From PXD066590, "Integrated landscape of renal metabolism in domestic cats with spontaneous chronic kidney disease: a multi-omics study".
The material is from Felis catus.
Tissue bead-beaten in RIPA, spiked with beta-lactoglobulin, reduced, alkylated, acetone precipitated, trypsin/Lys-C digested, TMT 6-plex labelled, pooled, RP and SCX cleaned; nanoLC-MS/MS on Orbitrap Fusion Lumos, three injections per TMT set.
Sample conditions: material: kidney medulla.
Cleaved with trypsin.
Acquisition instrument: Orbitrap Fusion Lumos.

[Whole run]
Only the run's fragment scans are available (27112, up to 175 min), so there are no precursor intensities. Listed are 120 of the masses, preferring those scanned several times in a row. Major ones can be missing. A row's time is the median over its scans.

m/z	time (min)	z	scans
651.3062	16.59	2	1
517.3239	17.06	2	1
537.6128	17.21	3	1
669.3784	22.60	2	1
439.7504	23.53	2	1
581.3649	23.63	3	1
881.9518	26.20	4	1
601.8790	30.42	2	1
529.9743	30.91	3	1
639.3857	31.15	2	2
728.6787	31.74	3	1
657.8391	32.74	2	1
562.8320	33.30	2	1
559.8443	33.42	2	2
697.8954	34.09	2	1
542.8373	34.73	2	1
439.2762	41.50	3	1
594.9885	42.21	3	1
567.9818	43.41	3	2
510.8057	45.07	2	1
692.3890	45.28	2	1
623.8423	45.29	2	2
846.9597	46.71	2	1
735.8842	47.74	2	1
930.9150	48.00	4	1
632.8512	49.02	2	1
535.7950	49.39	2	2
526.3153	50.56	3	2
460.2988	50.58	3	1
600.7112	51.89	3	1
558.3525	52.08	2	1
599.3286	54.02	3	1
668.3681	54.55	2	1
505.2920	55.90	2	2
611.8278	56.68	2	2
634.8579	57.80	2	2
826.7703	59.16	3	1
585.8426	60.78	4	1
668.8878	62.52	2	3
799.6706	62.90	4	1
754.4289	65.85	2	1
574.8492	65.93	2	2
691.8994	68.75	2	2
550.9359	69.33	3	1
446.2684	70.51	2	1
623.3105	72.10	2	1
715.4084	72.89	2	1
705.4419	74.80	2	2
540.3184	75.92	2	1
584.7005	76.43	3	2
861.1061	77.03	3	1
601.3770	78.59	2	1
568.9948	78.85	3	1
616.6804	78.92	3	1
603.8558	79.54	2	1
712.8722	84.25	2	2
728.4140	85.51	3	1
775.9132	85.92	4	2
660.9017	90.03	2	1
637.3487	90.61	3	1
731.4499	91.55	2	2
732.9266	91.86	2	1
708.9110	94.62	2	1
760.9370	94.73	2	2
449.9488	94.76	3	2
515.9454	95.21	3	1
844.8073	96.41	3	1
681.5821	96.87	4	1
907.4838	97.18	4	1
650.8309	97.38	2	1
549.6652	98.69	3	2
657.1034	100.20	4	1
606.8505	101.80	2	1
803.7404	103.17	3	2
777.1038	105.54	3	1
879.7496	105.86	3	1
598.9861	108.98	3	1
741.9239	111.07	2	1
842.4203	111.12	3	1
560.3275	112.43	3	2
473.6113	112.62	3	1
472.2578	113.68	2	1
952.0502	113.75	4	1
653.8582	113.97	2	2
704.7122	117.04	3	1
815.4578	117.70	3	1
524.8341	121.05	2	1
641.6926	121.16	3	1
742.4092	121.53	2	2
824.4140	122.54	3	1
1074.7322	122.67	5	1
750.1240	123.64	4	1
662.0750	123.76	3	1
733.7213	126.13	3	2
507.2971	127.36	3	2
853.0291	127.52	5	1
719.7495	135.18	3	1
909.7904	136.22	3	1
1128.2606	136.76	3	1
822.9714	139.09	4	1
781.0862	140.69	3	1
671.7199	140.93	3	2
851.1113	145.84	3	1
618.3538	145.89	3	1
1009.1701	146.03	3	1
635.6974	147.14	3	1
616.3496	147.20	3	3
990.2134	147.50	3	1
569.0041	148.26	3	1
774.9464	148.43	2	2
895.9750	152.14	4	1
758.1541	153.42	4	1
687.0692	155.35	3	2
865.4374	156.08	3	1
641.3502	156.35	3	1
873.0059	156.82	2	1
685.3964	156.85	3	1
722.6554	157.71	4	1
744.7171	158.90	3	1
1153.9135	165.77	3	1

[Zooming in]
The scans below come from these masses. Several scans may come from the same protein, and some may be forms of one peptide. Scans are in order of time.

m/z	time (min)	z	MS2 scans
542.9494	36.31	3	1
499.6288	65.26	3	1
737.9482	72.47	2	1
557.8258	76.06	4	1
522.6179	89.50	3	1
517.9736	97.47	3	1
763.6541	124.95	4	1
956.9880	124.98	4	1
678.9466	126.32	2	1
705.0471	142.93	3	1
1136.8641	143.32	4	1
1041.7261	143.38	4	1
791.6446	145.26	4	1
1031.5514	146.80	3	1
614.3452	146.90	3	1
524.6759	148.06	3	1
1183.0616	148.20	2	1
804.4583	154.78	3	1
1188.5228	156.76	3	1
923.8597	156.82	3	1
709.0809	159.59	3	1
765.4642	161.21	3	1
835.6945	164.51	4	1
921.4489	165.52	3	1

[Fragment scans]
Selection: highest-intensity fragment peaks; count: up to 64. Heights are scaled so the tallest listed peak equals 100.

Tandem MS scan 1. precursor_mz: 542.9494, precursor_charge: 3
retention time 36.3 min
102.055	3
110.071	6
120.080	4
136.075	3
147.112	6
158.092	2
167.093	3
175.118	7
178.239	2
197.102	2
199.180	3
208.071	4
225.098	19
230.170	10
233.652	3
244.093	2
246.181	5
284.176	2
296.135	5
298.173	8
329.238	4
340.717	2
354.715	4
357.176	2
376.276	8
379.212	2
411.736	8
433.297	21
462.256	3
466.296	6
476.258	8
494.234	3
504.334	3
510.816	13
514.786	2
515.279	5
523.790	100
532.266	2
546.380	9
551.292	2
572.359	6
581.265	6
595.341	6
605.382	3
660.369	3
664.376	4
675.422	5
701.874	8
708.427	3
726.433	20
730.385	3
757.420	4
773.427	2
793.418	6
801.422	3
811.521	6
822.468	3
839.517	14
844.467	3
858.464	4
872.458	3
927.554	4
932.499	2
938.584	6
Fragment ions:
102.055 immonium E
110.071 immonium H
120.080 immonium F
158.092 y(1)-NH3
175.118 y(1)
197.102 a(2)
225.098 b(2)
296.135 b(3)
357.176 int. AGLD
514.786 y(9)-H2O^2
515.279 y(9)-NH3^2
523.790 y(9)^2
551.292 y(5)
581.265 b(6)
664.376 y(6)
701.874 y(13)^2
730.385 int. PRELSF
793.418 y(7)
932.499 y(8)-NH3
Sequence: SHAGLDPRELSFAAR, high
Source protein: Fatty acid synthase (FASN, A0ABI7YDG3)

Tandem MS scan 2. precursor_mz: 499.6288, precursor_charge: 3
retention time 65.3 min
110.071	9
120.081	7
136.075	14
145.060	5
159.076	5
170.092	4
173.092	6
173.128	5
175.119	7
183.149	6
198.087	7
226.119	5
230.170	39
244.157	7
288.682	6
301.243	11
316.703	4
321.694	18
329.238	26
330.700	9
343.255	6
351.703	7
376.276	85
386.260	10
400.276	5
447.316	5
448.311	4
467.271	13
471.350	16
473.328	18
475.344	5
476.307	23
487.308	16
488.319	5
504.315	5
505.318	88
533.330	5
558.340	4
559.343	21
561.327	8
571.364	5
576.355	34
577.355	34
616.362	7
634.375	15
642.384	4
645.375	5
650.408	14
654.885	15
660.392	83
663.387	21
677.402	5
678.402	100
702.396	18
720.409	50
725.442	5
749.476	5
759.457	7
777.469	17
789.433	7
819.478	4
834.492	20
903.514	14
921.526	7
Fragment ions:
120.081 immonium F
145.060 int. GS
159.076 int. SA
230.170 cleaved tag
244.157 y(2)-H2O^2
288.682 y(3)^2
301.243 a(1)
329.238 b(1)
351.703 y(5)-H2O^2
376.276 y(1)
448.311 a(2)
476.307 b(2)
487.308 y(2)-H2O
505.318 y(2)
558.340 y(3)-H2O
559.343 b(3)-H2O
576.355 y(3)
577.355 b(3)
645.375 y(4)-H2O
650.408 a(4)
660.392 b(4)-H2O
663.387 y(4)
678.402 b(4)
702.396 y(5)-H2O
720.409 y(5)
749.476 a(5)
759.457 b(5)-H2O
777.469 b(5)
819.478 y(6)
834.492 b(6)
903.514 b(7)-H2O
921.526 b(7)
Sequence: (tmt)-VFTTVGSAEK(tmt), high
Source protein: Fatty acid synthase (FASN, A0ABI7YDG3)

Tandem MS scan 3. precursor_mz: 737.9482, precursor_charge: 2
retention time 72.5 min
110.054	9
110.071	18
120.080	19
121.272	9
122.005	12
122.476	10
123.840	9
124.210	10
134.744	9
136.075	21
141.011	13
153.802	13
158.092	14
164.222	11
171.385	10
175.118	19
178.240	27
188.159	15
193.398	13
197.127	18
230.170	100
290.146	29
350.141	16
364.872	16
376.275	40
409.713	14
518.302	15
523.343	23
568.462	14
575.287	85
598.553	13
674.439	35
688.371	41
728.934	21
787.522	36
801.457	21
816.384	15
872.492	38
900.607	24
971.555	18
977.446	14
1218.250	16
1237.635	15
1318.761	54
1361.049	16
Fragment ions:
230.170 cleaved tag
376.275 y(1)
575.287 b(3)
674.439 y(4)
688.371 b(4)
787.522 y(5)
801.457 b(5)
872.492 b(6)
900.607 y(6)
971.555 b(7)
Sequence: (tmt)-TEDIIAVQK(tmt), high
Source protein: Neprilysin (MME, A0ABI7WS94)

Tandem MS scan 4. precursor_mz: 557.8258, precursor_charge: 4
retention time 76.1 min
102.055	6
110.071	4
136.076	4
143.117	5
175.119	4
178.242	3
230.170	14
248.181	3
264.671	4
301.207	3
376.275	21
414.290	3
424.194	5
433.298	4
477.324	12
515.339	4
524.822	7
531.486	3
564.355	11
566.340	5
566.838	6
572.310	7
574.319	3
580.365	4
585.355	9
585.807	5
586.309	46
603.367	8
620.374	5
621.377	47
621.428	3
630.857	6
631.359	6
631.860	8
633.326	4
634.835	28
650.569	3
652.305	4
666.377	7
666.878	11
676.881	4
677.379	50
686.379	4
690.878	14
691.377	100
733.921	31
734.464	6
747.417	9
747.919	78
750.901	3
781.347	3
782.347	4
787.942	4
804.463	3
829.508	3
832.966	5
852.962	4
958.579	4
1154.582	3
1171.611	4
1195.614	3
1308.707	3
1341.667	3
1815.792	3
Fragment ions:
102.055 immonium E
230.170 cleaved tag
301.207 b(1)
376.275 y(1)
414.290 b(2)
477.324 y(2)
564.355 y(3)
574.319 b(3)
585.355 y(9)-NH3^2
586.309 b(8)^2
603.367 y(4)-H2O
621.377 y(4)
634.835 b(9)^2
691.377 b(10)^2
734.464 y(5)
747.919 b(11)^2
804.463 b(12)^2
832.966 b(13)^2
1154.582 b(8)-NH3
1171.611 b(8)
Sequence: (tmt)-ALC(cam)PSRQEPLLIGSTK(tmt), high
Source protein: Fatty acid synthase (FASN, A0ABI7YDG3)

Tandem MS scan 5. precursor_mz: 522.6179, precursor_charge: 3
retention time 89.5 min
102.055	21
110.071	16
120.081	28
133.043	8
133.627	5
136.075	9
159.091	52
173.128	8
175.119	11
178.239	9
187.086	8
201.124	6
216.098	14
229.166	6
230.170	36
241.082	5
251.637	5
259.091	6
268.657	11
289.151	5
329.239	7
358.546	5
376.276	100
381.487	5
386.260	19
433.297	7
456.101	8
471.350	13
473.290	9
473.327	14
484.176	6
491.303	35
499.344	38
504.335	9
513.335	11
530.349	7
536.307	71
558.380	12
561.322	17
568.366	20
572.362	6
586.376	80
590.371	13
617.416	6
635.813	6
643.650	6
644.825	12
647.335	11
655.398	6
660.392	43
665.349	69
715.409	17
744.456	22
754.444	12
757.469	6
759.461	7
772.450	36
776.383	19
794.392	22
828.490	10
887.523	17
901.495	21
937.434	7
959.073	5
Fragment ions:
102.055 immonium E
133.043 immonium C(cam)
159.091 immonium W
173.128 int. LS-CO
201.124 int. LS
230.170 cleaved tag
241.082 int. EE-H2O
259.091 int. EE
268.657 y(2)^2
329.239 b(1)
376.276 y(1)
386.260 b(2)
471.350 a(3)
499.344 b(3)
536.307 y(2)
558.380 a(4)
568.366 b(4)-H2O
586.376 b(4)
647.335 y(3)-H2O
665.349 y(3)
744.456 a(5)
754.444 b(5)-H2O
772.450 b(5)
776.383 y(4)-H2O
794.392 y(4)
901.495 b(6)
Sequence: (tmt)-VGLSWEEC(cam)K(tmt), high
Source protein: Fatty acid synthase (FASN, A0ABI7YDG3)

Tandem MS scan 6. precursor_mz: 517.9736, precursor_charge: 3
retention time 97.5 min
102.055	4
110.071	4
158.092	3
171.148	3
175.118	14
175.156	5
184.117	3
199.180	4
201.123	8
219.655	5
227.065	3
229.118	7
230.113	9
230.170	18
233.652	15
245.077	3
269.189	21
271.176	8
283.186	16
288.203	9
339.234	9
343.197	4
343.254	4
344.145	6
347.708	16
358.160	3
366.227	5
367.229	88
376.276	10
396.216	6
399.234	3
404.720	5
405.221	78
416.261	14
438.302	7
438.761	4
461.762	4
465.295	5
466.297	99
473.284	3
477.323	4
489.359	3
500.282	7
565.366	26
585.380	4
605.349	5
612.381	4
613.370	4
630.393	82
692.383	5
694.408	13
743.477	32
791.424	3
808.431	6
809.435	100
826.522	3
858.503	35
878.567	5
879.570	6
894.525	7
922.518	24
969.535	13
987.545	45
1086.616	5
Fragment ions:
102.055 immonium E
110.071 immonium H
158.092 y(1)-NH3
175.118 y(1)
184.117 b(1)^2
201.123 int. VE-CO
227.065 int. ED-H2O
229.118 int. VE
230.113 int. TQ
230.170 cleaved tag
233.652 b(2)^2
245.077 int. ED
271.176 y(2)-NH3
283.186 b(3)^2
288.203 y(2)
339.234 a(1)
343.197 int. ITQ
344.145 int. VED
347.708 b(4)^2
358.160 int. EDL
367.229 b(1)
396.216 b(5)-H2O^2
399.234 y(3)-NH3
405.221 b(5)^2
416.261 y(3)
438.302 a(2)
461.762 b(6)^2
466.297 b(2)
500.282 y(4)-NH3
565.366 b(3)
612.381 y(5)-H2O
613.370 y(5)-NH3
630.393 y(5)
694.408 b(4)
743.477 y(6)
791.424 b(5)-H2O
809.435 b(5)
858.503 y(7)
894.525 a(6)
922.518 b(6)
969.535 y(8)-H2O
987.545 y(8)
1086.616 y(9)
Sequence: (tmt)-HVVEDLITQIR, high
Source protein: Neprilysin (MME, A0ABI7WS94)

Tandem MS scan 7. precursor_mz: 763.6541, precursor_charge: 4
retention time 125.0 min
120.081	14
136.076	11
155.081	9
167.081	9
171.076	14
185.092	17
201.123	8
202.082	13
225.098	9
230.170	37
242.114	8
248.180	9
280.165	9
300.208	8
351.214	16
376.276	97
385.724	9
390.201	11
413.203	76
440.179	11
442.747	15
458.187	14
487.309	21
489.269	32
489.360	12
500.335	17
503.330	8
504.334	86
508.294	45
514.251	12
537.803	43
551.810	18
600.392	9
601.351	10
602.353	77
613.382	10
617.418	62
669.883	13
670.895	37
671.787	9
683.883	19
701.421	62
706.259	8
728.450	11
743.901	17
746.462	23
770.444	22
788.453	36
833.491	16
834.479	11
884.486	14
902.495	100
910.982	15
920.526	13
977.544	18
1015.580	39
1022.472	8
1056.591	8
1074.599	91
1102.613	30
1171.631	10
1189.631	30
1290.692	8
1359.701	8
Fragment ions:
155.081 int. PG
167.081 int. PS-H2O
185.092 int. PS
201.123 int. LS
202.082 int. SN
230.170 cleaved tag
242.114 int. PGS
376.276 y(1)
390.201 b(1)
413.203 int. PSLD
458.187 int. PGSSE
487.309 y(2)-NH3
489.269 b(2)
504.334 y(2)
537.803 y(8)^2
600.392 y(3)-NH3
602.353 b(3)
617.418 y(3)
701.421 b(4)
728.450 y(4)-H2O
743.901 y(12)^2
746.462 y(4)
770.444 b(5)-H2O
788.453 b(5)
833.491 y(5)
884.486 b(6)-H2O
902.495 b(6)
920.526 y(6)
977.544 y(7)
1015.580 b(7)
1056.591 y(8)-H2O
1074.599 y(8)
1102.613 b(8)
1171.631 b(9)-H2O
1290.692 b(10)
1359.701 b(11)-H2O
Sequence: (tmt)-C(cam)VLVSNLSSTSSTPSLDPGSSELQK(tmt), high
Source protein: Fatty acid synthase (FASN, A0ABI7YDG3)

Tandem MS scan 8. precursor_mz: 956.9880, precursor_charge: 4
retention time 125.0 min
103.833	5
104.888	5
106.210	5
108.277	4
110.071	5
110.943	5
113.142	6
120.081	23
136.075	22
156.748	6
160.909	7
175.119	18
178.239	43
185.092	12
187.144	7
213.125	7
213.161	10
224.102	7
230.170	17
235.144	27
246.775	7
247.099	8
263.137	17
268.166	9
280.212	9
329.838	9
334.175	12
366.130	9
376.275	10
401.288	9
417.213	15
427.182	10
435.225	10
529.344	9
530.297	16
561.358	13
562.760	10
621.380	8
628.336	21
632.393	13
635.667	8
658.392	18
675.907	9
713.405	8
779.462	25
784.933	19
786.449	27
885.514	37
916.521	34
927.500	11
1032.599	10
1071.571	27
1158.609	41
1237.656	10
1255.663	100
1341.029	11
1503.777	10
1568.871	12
Fragment ions:
120.081 immonium F
136.075 immonium Y
175.119 y(1)
185.092 int. PS
230.170 cleaved tag
235.144 a(2)
263.137 b(2)
334.175 b(3)
401.288 y(3)
417.213 b(4)-H2O
435.225 b(4)
529.344 y(4)
530.297 b(5)-H2O
628.336 y(11)^2
658.392 y(5)
786.449 y(6)
885.514 y(7)
1071.571 y(9)
1158.609 y(10)
1237.656 y(11)-H2O
1255.663 y(11)
1503.777 y(13)
Sequence: VYATILNAGTNTDGC(cam)K(tmt)EQGVTFPSGEVQEQLIR, fairly high
Source protein: Fatty acid synthase (FASN, A0ABI7YDG3)

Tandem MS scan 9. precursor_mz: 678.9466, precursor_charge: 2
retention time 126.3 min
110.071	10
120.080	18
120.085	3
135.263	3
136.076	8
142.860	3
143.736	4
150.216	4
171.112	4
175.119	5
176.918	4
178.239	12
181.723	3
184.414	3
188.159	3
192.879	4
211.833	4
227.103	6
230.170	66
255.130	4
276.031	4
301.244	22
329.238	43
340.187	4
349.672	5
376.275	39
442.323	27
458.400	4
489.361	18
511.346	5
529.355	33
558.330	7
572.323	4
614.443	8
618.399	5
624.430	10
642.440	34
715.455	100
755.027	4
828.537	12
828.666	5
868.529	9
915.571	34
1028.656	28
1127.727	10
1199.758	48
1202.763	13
Fragment ions:
227.103 int. PE
230.170 cleaved tag
301.244 a(1)
329.238 b(1)
340.187 int. LPE
376.275 y(1)
442.323 b(2)
489.361 y(2)
511.346 b(3)-H2O
529.355 b(3)
614.443 a(4)
618.399 y(3)
624.430 b(4)-H2O
642.440 b(4)
715.455 y(4)
828.537 y(5)
868.529 b(6)
915.571 y(6)
1028.656 y(7)
Sequence: (tmt)-VISLPELK(tmt), high
Source protein: SPARC related modular calcium binding 1 (SMOC1, A0ABI8ABH2)

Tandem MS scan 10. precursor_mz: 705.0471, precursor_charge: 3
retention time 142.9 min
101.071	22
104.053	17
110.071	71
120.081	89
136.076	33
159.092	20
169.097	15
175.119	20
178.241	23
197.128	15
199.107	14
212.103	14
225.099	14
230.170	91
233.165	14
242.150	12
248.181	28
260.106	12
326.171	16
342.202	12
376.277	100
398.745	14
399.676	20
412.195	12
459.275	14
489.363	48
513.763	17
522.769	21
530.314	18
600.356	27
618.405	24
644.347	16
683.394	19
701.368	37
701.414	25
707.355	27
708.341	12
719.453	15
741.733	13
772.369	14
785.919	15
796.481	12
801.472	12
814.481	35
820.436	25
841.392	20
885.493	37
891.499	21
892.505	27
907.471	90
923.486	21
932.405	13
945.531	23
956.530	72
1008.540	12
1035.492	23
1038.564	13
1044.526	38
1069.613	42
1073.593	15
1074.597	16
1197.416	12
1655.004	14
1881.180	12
Fragment ions:
110.071 immonium H
175.119 y(1)
230.170 cleaved tag
242.150 int. GLA
513.763 y(9)-H2O^2
522.769 y(9)^2
644.347 b(4)
701.368 b(5)
707.355 y(6)
820.436 y(7)
885.493 b(7)
907.471 y(8)
956.530 b(8)
1044.526 y(9)
1069.613 b(9)
Sequence: (tmt)-VEADGLAALHSLTAC(cam)LSR, high
Source protein: MMS19 nucleotide excision repair protein (MMS19, A0ABI7Y4T0)

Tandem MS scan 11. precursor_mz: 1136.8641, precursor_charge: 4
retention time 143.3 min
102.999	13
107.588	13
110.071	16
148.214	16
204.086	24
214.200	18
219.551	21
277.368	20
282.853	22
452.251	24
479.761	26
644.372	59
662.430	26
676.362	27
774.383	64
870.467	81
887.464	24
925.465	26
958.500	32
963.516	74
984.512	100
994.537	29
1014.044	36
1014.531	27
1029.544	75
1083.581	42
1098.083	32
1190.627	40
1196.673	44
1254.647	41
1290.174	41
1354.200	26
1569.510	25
Fragment ions:
644.372 y(6)
774.383 b(6)
870.467 y(8)
887.464 b(7)
958.500 b(8)
963.516 b(15)^2
984.512 y(9)
1014.044 b(16)^2
1029.544 b(9)
1083.581 y(10)
1098.083 b(18)^2
1190.627 b(20)^2
1196.673 y(11)
1254.647 b(21)^2
1290.174 b(22)^2
1354.200 b(23)^2
Sequence: (tmt)-AGTAN(deam)ELAAPTPK(tmt)EDTPAGQQAQLNLSTLLVNPEGPTLTR, fairly high
Source protein: Fatty acid synthase (FASN, A0ABI7YDG3)

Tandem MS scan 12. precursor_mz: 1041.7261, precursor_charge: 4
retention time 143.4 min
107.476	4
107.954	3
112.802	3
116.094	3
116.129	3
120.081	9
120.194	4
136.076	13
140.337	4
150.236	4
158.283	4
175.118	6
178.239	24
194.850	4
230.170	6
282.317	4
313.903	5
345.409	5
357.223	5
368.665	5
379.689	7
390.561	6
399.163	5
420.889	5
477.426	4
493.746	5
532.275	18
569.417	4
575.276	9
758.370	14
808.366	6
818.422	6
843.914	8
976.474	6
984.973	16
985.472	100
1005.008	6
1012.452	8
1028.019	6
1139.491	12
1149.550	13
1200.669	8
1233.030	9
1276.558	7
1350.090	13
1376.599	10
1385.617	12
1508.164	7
Fragment ions:
120.081 immonium F
136.076 immonium Y
175.118 y(1)
230.170 cleaved tag
532.275 b(3)
758.370 b(5)
808.366 y(7)
1012.452 y(9)
1139.491 y(21)^2
1149.550 b(8)
1376.599 y(26)-NH3^2
1508.164 y(28)^2
Sequence: (tmt)-AAC(cam)PELDYFVAFSSVSC(cam)GRGNAGQTNYGFANSTMER, low
Source protein: Fatty acid synthase (FASN, A0ABI7YDG3), if the peptide is right

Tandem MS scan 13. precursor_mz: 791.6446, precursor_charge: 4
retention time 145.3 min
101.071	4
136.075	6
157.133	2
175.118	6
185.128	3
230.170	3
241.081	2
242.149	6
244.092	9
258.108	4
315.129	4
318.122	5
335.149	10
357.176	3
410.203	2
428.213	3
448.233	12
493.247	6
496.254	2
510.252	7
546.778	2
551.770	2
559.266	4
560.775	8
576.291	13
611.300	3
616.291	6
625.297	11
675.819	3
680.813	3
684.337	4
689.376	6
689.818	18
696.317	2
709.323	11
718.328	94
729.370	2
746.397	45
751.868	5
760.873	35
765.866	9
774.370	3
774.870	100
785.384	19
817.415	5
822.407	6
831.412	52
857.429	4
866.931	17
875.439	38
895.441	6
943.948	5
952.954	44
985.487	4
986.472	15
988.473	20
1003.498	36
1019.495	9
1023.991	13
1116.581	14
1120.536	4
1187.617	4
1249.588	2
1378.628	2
Fragment ions:
101.071 immonium Q
157.133 int. LA-CO
175.118 y(1)
185.128 int. LA
230.170 cleaved tag
242.149 int. LQ
244.092 int. AGD
258.108 int. QE
315.129 int. QEG
318.122 y(2)-NH3
335.149 y(2)
357.176 int. LAGD
428.213 int. LQEG
448.233 y(3)
493.247 y(8)-H2O^2
510.252 b(6)^2
551.770 b(7)-H2O^2
559.266 y(4)-NH3
560.775 b(7)^2
576.291 y(4)
616.291 b(8)-H2O^2
625.297 b(8)^2
680.813 b(9)-H2O^2
684.337 b(3)
689.376 y(5)
689.818 b(9)^2
709.323 b(10)-H2O^2
718.328 b(10)^2
729.370 y(6)-NH3
746.397 y(6)
765.866 b(11)-H2O^2
774.870 b(11)^2
785.384 b(4)
822.407 b(12)-H2O^2
831.412 b(12)^2
857.429 y(7)-H2O
866.931 b(13)^2
875.439 y(7)
895.441 b(14)^2
943.948 b(15)-H2O^2
952.954 b(15)^2
985.487 y(8)-H2O
986.472 y(8)-NH3
988.473 b(16)^2
1003.498 y(8)
1019.495 b(6)
1023.991 b(17)^2
1116.581 y(9)
1120.536 b(7)
1187.617 y(10)
1249.588 b(8)
1378.628 b(9)
Sequence: (tmt)-FC(cam)FTPHTEEGLLAGDAALQEGLQLC(cam)R picked at isotope +1, high
Source protein: Fatty acid synthase (FASN, A0ABI7YDG3)

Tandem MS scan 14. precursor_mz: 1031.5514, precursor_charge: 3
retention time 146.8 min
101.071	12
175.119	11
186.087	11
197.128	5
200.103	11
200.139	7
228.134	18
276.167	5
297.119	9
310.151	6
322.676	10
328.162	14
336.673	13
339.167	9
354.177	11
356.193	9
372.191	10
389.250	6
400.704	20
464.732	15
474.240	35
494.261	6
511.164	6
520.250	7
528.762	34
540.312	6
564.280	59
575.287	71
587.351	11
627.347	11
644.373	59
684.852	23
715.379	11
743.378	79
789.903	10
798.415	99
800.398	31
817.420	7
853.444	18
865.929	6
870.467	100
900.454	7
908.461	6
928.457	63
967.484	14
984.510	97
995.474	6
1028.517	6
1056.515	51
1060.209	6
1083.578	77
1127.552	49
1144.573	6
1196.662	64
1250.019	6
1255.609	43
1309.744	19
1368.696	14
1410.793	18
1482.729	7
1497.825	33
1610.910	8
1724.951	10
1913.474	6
Relative to scan 11, this peptide measures about 1451.79 Da lighter. The peaks in common include scan 11's y(6), y(8), y(9), y(10) and y(11).
Fragment ions:
101.071 immonium Q
175.119 y(1)
186.087 int. GQ
200.103 int. QA
200.139 int. LN-CO
228.134 int. LN
276.167 y(2)
328.162 int. QQA
354.177 int. PAGQ
356.193 int. QLN
389.250 y(3)
474.240 b(2)
575.287 b(3)
587.351 y(5)
627.347 y(6)-NH3
644.373 y(6)
715.379 a(5)
743.378 b(5)
800.398 b(6)
853.444 y(8)-NH3
870.467 y(8)
928.457 b(7)
967.484 y(9)-NH3
984.510 y(9)
1028.517 a(8)
1056.515 b(8)
1083.578 y(10)
1127.552 b(9)
1196.662 y(11)
1255.609 b(10)
1309.744 y(12)
1368.696 b(11)
1410.793 y(13)
1482.729 b(12)
1497.825 y(14)
1610.910 y(15)
1724.951 y(16)
Sequence: (tmt)-EDTPAGQQAQLNLSTLLVNPEGPTLTR, high
Source protein: Fatty acid synthase (FASN, A0ABI7YDG3)

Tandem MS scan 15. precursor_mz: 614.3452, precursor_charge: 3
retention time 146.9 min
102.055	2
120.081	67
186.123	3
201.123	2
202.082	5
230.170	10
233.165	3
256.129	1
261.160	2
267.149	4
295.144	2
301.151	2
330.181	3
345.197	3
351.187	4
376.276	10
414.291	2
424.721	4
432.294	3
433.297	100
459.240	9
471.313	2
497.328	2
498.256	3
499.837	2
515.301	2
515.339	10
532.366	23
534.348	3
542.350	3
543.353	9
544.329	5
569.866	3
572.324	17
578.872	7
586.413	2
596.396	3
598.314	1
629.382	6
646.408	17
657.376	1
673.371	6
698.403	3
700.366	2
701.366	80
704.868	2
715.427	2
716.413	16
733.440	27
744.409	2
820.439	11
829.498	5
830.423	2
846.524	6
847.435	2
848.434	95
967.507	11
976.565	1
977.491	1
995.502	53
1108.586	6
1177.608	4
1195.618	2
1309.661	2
Fragment ions:
102.055 immonium E
120.081 immonium F
201.123 int. LS
202.082 int. SN
230.170 cleaved tag
233.165 int. FL-CO
261.160 int. FL
267.149 int. FF-CO
295.144 int. FF
301.151 int. SNV
345.197 b(1)
376.276 y(1)
433.297 y(2)
459.240 b(2)
515.339 y(3)-NH3
532.366 y(3)
544.329 a(3)
572.324 b(3)
629.382 y(4)-NH3
646.408 y(4)
673.371 a(4)
701.366 b(4)
715.427 y(5)-H2O
716.413 y(5)-NH3
733.440 y(5)
820.439 a(5)
829.498 y(6)-NH3
830.423 b(5)-H2O
846.524 y(6)
848.434 b(5)
967.507 a(6)
976.565 y(7)-NH3
977.491 b(6)-H2O
995.502 b(6)
1108.586 b(7)
1177.608 b(8)-H2O
1195.618 b(8)
1309.661 b(9)
Sequence: (tmt)-DNLEFFLSNVGK(tmt), high
Source protein: Fatty acid synthase (FASN, A0ABI7YDG3)

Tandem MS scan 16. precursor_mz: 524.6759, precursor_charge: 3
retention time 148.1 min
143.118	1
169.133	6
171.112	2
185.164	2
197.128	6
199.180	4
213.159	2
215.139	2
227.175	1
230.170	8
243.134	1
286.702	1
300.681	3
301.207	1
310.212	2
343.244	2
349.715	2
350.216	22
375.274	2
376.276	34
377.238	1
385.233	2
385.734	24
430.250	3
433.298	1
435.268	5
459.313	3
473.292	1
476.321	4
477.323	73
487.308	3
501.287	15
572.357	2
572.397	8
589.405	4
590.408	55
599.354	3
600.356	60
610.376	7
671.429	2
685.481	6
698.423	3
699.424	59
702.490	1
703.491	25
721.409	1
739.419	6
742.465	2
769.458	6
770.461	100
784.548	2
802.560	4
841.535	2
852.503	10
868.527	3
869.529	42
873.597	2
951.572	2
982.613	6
Fragment ions:
143.118 int. AV-CO
171.112 int. AV
185.164 int. VL-CO
197.128 int. LT-H2O
199.180 int. LL-CO
213.159 int. VL
215.139 int. LT
227.175 int. LL
230.170 cleaved tag
286.702 y(3)-H2O^2
301.207 b(1)
343.244 y(4)-H2O^2
376.276 y(1)
430.250 b(2)
459.313 y(2)-H2O
473.292 a(3)
477.323 y(2)
501.287 b(3)
572.357 a(4)
572.397 y(3)-H2O
590.408 y(3)
600.356 b(4)
671.429 a(5)
685.481 y(4)-H2O
699.424 b(5)
703.491 y(4)
742.465 a(6)
770.461 b(6)
784.548 y(5)-H2O
802.560 y(5)
841.535 a(7)
869.529 b(7)
873.597 y(6)
982.613 b(8)
Sequence: (tmt)-AEAVVAVLLTK(tmt), high
Source protein: Fatty acid synthase (FASN, A0ABI7YDG3)

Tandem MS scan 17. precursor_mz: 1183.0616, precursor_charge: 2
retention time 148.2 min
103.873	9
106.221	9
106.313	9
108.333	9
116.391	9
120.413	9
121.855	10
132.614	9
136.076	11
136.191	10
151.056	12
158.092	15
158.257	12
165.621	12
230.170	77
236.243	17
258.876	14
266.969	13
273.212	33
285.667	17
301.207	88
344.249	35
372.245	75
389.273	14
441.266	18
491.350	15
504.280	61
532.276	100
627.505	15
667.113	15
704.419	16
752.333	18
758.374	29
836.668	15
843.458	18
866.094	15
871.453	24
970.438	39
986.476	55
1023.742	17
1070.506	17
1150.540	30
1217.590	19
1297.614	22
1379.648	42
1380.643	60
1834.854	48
Fragment ions:
136.076 immonium Y
158.092 y(1)-NH3
230.170 cleaved tag
273.212 a(1)
301.207 b(1)
344.249 a(2)
372.245 b(2)
504.280 a(3)
532.276 b(3)
752.333 y(7)
758.374 b(5)
843.458 a(6)
871.453 b(6)
970.438 y(9)
986.476 b(7)
1379.648 y(12)
1380.643 y(12) 13C
Sequence: (tmt)-AAC(cam)PELDYFVAFSSVSC(cam)GR, fairly high
Source protein: Fatty acid synthase (FASN, A0ABI7YDG3)

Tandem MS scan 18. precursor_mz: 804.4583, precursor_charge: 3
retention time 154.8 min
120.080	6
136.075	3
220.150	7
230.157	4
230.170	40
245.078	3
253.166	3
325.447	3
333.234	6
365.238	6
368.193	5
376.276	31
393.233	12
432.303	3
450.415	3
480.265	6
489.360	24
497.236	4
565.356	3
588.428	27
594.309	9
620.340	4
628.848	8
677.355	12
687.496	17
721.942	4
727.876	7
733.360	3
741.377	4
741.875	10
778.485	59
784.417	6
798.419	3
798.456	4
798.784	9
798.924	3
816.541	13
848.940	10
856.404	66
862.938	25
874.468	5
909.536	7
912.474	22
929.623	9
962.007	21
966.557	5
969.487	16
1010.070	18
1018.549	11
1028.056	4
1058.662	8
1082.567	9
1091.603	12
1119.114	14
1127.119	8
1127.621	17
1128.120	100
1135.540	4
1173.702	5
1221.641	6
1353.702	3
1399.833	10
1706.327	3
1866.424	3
Fragment ions:
120.080 immonium F
136.075 immonium Y
230.170 cleaved tag
245.078 int. DE
365.238 a(1)
376.276 y(1)
393.233 b(1)
480.265 b(2)
489.360 y(2)
588.428 y(3)
594.309 b(3)
677.355 b(9)^2
687.496 y(4)
721.942 y(10)^2
733.360 b(10)-NH3^2
741.377 b(4)
741.875 b(10)^2
778.485 y(11)^2
798.419 b(11)^2
798.456 precursor-H2O^3
798.784 precursor-NH3^3
798.924 b(11)^2 13C
816.541 y(5)
856.404 b(5)
862.938 b(12)^2
909.536 y(13)^2
912.474 b(13)^2
929.623 y(6)
962.007 b(14)^2
966.557 y(14)^2
969.487 b(6)
1010.070 y(15)^2
1018.549 b(15)^2
1058.662 y(7)
1082.567 b(7)
1173.702 y(8)
1221.641 b(8)-NH3
1353.702 b(9)
Sequence: (tmt)-YSNFDILRDELEVVLK(tmt), high
Source protein: Neprilysin (MME, A0ABI7WS94)

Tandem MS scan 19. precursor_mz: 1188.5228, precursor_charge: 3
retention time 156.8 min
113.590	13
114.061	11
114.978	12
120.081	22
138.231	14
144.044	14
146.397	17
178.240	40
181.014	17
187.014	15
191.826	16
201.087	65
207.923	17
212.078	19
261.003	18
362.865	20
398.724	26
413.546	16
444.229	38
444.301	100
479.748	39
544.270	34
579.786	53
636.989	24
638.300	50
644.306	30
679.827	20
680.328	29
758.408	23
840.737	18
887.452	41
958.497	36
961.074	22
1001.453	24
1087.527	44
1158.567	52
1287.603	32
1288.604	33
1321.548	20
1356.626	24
Fragment ions:
120.081 immonium F
444.301 b(2)
638.300 y(5)-CH4SO
758.408 b(5)
887.452 b(6)
958.497 b(7)
1087.527 b(8)
1158.567 b(9)
1287.603 b(10)
1288.604 b(10) 13C
1321.548 y(10)
1356.626 y(11)-CH4SO
Sequence: (tmt)-LTPGC(cam)EAEAEAEAMC(cam)FFVQQFTDM(ox)EHNR, fairly high
Source protein: Fatty acid synthase (FASN, A0ABI7YDG3)

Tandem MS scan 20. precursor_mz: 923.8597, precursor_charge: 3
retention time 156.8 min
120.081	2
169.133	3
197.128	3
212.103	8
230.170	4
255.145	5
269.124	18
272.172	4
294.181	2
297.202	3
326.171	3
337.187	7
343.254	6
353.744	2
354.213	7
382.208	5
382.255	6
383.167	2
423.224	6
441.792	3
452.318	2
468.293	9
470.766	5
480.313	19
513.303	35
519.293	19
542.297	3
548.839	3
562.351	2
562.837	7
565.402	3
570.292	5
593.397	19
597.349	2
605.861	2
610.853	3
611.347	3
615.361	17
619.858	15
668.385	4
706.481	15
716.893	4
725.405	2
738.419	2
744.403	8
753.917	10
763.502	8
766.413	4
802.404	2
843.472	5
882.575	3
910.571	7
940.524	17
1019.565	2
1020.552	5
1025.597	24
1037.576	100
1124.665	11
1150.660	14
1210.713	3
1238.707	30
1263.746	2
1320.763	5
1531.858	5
Fragment ions:
120.081 immonium F
169.133 int. PV-CO
197.128 int. PV
212.103 int. NP
230.170 cleaved tag
255.145 y(2)-NH3
269.124 int. PNG
272.172 y(2)
294.181 int. PPV
297.202 b(3)^2
326.171 int. PVE
343.254 b(1)
353.744 b(4)^2
354.213 y(3)-NH3
382.208 int. PNGL
382.255 b(5)^2
383.167 int. NPNG
423.224 int. PPVE
452.318 a(2)
468.293 y(4)
470.766 y(8)^2
480.313 b(2)
513.303 b(7)^2
519.293 y(9)^2
562.837 b(8)^2
565.402 a(3)
570.292 int. PPVEF
593.397 b(3)
610.853 b(9)-H2O^2
611.347 b(9)-NH3^2
615.361 y(5)
619.858 b(9)^2
668.385 b(10)^2
706.481 b(4)
716.893 b(11)-NH3^2
725.405 b(11)^2
744.403 y(6)
753.917 b(12)^2
763.502 b(5)
843.472 y(7)
882.575 a(6)
910.571 b(6)
940.524 y(8)
1019.565 y(9)-H2O
1020.552 y(9)-NH3
1025.597 b(7)
1037.576 y(9)
1124.665 b(8)
1150.660 y(10)
1210.713 a(9)
1238.707 b(9)
1263.746 y(11)
1320.763 y(12)
1531.858 y(14)
Sequence: (tmt)-LHLLGFDVNPNGLLPPVEFPVPR, high
Source protein: Fatty acid synthase (FASN, A0ABI7YDG3)

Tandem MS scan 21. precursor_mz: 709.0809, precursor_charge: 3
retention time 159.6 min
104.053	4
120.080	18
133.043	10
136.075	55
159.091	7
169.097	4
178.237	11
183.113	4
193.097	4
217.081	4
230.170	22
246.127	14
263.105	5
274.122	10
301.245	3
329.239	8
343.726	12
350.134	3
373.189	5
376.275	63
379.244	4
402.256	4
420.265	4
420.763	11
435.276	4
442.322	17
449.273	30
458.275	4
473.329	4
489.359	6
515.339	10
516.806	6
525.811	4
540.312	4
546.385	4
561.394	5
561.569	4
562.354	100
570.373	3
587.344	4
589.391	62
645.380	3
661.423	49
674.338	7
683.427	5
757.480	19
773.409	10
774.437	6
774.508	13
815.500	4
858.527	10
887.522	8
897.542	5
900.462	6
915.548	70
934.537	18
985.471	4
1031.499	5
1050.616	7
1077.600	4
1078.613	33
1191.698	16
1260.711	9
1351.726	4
Fragment ions:
120.080 immonium F
133.043 immonium C(cam)
136.075 immonium Y
159.091 immonium W
169.097 int. PA
230.170 cleaved tag
246.127 int. LC(cam)-CO
274.122 int. LC(cam)
301.245 a(1)
329.239 b(1)
373.189 int. C(cam)LV
376.275 y(1)
379.244 y(4)-NH3^2
442.322 b(2)
561.394 a(3)
562.354 y(2)
589.391 b(3)
661.423 y(3)
757.480 b(5)
774.508 y(4)
858.527 b(6)
897.542 b(7)-H2O
915.548 b(7)
934.537 y(5)
1050.616 a(8)
1078.613 b(8)
1191.698 b(9)
1351.726 b(10)
Sequence: (tmt)-VLFPATGYLC(cam)LVWK(tmt), high
Source protein: Fatty acid synthase (FASN, A0ABI7YDG3)

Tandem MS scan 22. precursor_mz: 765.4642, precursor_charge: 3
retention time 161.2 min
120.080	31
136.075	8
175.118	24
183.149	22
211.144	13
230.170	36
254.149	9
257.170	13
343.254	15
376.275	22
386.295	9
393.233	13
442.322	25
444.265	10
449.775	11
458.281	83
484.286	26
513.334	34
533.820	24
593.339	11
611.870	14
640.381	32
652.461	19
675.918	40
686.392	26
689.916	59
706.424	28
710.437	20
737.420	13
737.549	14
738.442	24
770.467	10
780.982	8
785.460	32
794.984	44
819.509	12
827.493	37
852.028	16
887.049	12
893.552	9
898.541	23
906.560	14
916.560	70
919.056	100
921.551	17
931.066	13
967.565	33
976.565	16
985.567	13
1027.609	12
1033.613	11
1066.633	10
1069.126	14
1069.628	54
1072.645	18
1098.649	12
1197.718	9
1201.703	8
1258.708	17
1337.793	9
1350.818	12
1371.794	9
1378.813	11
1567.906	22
Fragment ions:
120.080 immonium F
175.118 y(1)
183.149 int. PI-CO
211.144 int. PI
230.170 cleaved tag
254.149 int. GVP
343.254 b(1)
449.775 y(8)-H2O^2
458.281 b(2)
593.339 y(5)
611.870 b(9)^2
640.381 b(10)^2
689.916 b(11)^2
706.424 y(6)
710.437 b(4)-NH3
738.442 b(12)^2
794.984 b(13)^2
819.509 y(7)
887.049 b(15)^2
898.541 y(8)-H2O
906.560 b(6)-NH3
916.560 y(8)
919.056 y(17)^2
921.551 b(16)-H2O^2
967.565 y(18)-H2O^2
976.565 y(18)^2
1072.645 y(10)
1258.708 y(12)
1371.794 y(13)
1378.813 b(11)
1567.906 y(15)
Sequence: (tmt)-IDLRPVLGEGVPILASFLR, high
Source protein: TATA-binding protein interacting (TIP20) domain-containing protein (CAND1, A0ABI7XIP5)

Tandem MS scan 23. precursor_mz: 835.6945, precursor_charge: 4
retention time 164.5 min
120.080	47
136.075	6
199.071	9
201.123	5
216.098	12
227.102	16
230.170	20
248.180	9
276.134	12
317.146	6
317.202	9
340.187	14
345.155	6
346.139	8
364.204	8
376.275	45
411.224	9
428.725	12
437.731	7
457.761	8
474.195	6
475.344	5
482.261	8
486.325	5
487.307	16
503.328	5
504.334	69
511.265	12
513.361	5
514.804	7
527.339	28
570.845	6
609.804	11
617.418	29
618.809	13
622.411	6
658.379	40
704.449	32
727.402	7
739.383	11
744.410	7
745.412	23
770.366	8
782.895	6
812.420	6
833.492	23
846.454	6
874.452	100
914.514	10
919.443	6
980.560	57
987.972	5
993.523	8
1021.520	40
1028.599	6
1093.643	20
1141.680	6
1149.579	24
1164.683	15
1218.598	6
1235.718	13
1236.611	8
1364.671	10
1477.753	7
Fragment ions:
120.080 immonium F
201.123 int. IS
216.098 int. QS
227.102 int. PE
230.170 cleaved tag
276.134 int. FQ
317.202 b(1)
340.187 int. PEL
376.275 y(1)
411.224 int. PELA
482.261 int. PELAA
486.325 y(2)-H2O
487.307 y(2)-NH3
504.334 y(2)
527.339 b(3)
617.418 y(3)
658.379 b(4)
704.449 y(4)
727.402 b(5)-H2O
745.412 b(5)
833.492 y(5)
846.454 a(6)
874.452 b(6)
980.560 y(6)
993.523 a(7)
1021.520 b(7)
1093.643 y(7)
1149.579 b(8)
1164.683 y(8)
1218.598 b(9)-H2O
1235.718 y(9)
1236.611 b(9)
1364.671 b(10)
1477.753 b(11)
Sequence: (tmt)-SPLMSEFQSQISSNPELAAIFESIQK(tmt), high
Source protein: TATA-binding protein interacting (TIP20) domain-containing protein (CAND1, A0ABI7XIP5)

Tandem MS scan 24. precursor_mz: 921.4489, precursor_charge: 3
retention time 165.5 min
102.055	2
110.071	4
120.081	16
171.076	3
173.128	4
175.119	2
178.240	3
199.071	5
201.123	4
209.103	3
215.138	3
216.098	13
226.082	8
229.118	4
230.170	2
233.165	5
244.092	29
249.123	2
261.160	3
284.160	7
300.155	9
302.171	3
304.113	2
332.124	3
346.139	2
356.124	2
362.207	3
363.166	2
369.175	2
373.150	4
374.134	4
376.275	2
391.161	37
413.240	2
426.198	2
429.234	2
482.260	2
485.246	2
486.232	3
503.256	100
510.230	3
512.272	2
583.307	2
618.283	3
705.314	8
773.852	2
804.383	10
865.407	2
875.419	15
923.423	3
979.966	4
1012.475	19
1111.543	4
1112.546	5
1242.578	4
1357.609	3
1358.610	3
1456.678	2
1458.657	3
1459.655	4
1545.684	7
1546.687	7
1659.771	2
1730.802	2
Fragment ions:
102.055 immonium E
110.071 immonium H
120.081 immonium F
173.128 int. SI-CO
175.119 y(1)
201.123 int. SI
209.103 int. HA
215.138 int. LT
216.098 a(2)
226.082 b(2)-H2O
229.118 int. LD
233.165 int. FL-CO
244.092 b(2)
261.160 int. FL
284.160 int. LTS-H2O
300.155 int. LDA
302.171 int. LTS
304.113 int. STD
346.139 int. DMV
362.207 int. FLT
363.166 a(3)
373.150 b(3)-H2O
374.134 b(3)-NH3
391.161 b(3)
413.240 int. ILDA
429.234 int. SILD
485.246 y(5)-H2O
486.232 b(4)-H2O
503.256 y(5)
618.283 y(6)
705.314 y(7)
804.383 y(8)
865.407 y(17)^2
875.419 y(9)
979.966 b(18)^2
1012.475 y(10)
1111.543 y(11)
1112.546 y(11) 13C
1242.578 y(12)
1357.609 y(13)
1358.610 y(13) 13C
1458.657 y(14)
1459.655 y(14) 13C
1545.684 y(15)
1546.687 y(15) 13C
Sequence: NEFLTSILDALSTDMVHAVSDPSSGR, high
Source protein: SPARC related modular calcium binding 2 (SMOC2, A0ABI7Y763)

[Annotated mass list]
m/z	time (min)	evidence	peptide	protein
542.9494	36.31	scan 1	SHAGLDPRELSFAAR	FASN
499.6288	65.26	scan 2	(tmt)-VFTTVGSAEK(tmt)	FASN
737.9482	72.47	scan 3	(tmt)-TEDIIAVQK(tmt)	MME
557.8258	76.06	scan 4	(tmt)-ALC(cam)PSRQEPLLIGSTK(tmt)	FASN
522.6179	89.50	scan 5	(tmt)-VGLSWEEC(cam)K(tmt)	FASN
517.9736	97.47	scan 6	(tmt)-HVVEDLITQIR	MME
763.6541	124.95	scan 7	(tmt)-C(cam)VLVSNLSSTSSTPSLDPGSSELQK(tmt)	FASN
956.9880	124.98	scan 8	VYATILNAGTNTDGC(cam)K(tmt)EQGVTFPSGEVQEQLIR	FASN
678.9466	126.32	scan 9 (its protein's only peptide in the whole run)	(tmt)-VISLPELK(tmt)	SMOC1 (rests on one peptide)
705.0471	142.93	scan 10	(tmt)-VEADGLAALHSLTAC(cam)LSR	MMS19
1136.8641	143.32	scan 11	(tmt)-AGTAN(deam)ELAAPTPK(tmt)EDTPAGQQAQLNLSTLLVNPEGPTLTR	FASN
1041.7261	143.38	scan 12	(tmt)-AAC(cam)PELDYFVAFSSVSC(cam)GRGNAGQTNYGFANSTMER (uncertain)	FASN, if the peptide is right
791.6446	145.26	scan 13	(tmt)-FC(cam)FTPHTEEGLLAGDAALQEGLQLC(cam)R picked at isotope +1	FASN
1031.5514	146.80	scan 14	(tmt)-EDTPAGQQAQLNLSTLLVNPEGPTLTR	FASN
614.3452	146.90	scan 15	(tmt)-DNLEFFLSNVGK(tmt)	FASN
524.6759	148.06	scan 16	(tmt)-AEAVVAVLLTK(tmt)	FASN
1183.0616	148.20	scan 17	(tmt)-AAC(cam)PELDYFVAFSSVSC(cam)GR	FASN
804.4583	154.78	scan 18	(tmt)-YSNFDILRDELEVVLK(tmt)	MME
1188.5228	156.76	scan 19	(tmt)-LTPGC(cam)EAEAEAEAMC(cam)FFVQQFTDM(ox)EHNR	FASN
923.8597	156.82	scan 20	(tmt)-LHLLGFDVNPNGLLPPVEFPVPR	FASN
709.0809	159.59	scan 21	(tmt)-VLFPATGYLC(cam)LVWK(tmt)	FASN
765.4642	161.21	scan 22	(tmt)-IDLRPVLGEGVPILASFLR	CAND1
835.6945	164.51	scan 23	(tmt)-SPLMSEFQSQISSNPELAAIFESIQK(tmt)	CAND1
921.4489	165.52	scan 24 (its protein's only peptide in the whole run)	NEFLTSILDALSTDMVHAVSDPSSGR	SMOC2 (rests on one peptide)

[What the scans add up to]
- Scans 1, 2, 4, 5, 7, 8, 11, 13, 14, 15, 16, 17, 19, 20 and 21: 15 peptides of Fatty acid synthase (FASN, A0ABI7YDG3). These scans cover residues 378-388, 395-427, 464-479, 776-784, 944-978, 1038-1051, 1272-1297, 1626-1650, 1850-1859, 2163-2181, 2350-2389, 2512-2539 and 2564-2578 of its 2668 residues. Scan 12 may belong here too.
- Scans 3, 6 and 18: 3 peptides of Neprilysin (MME, A0ABI7WS94). These scans cover residues 103-118, 126-134 and 437-447 of its 749 residues.
- Scans 22 and 23: 2 peptides of TATA-binding protein interacting (TIP20) domain-containing protein (CAND1, A0ABI7XIP5). These scans cover residues 642-660 and 1192-1217 of its 1230 residues.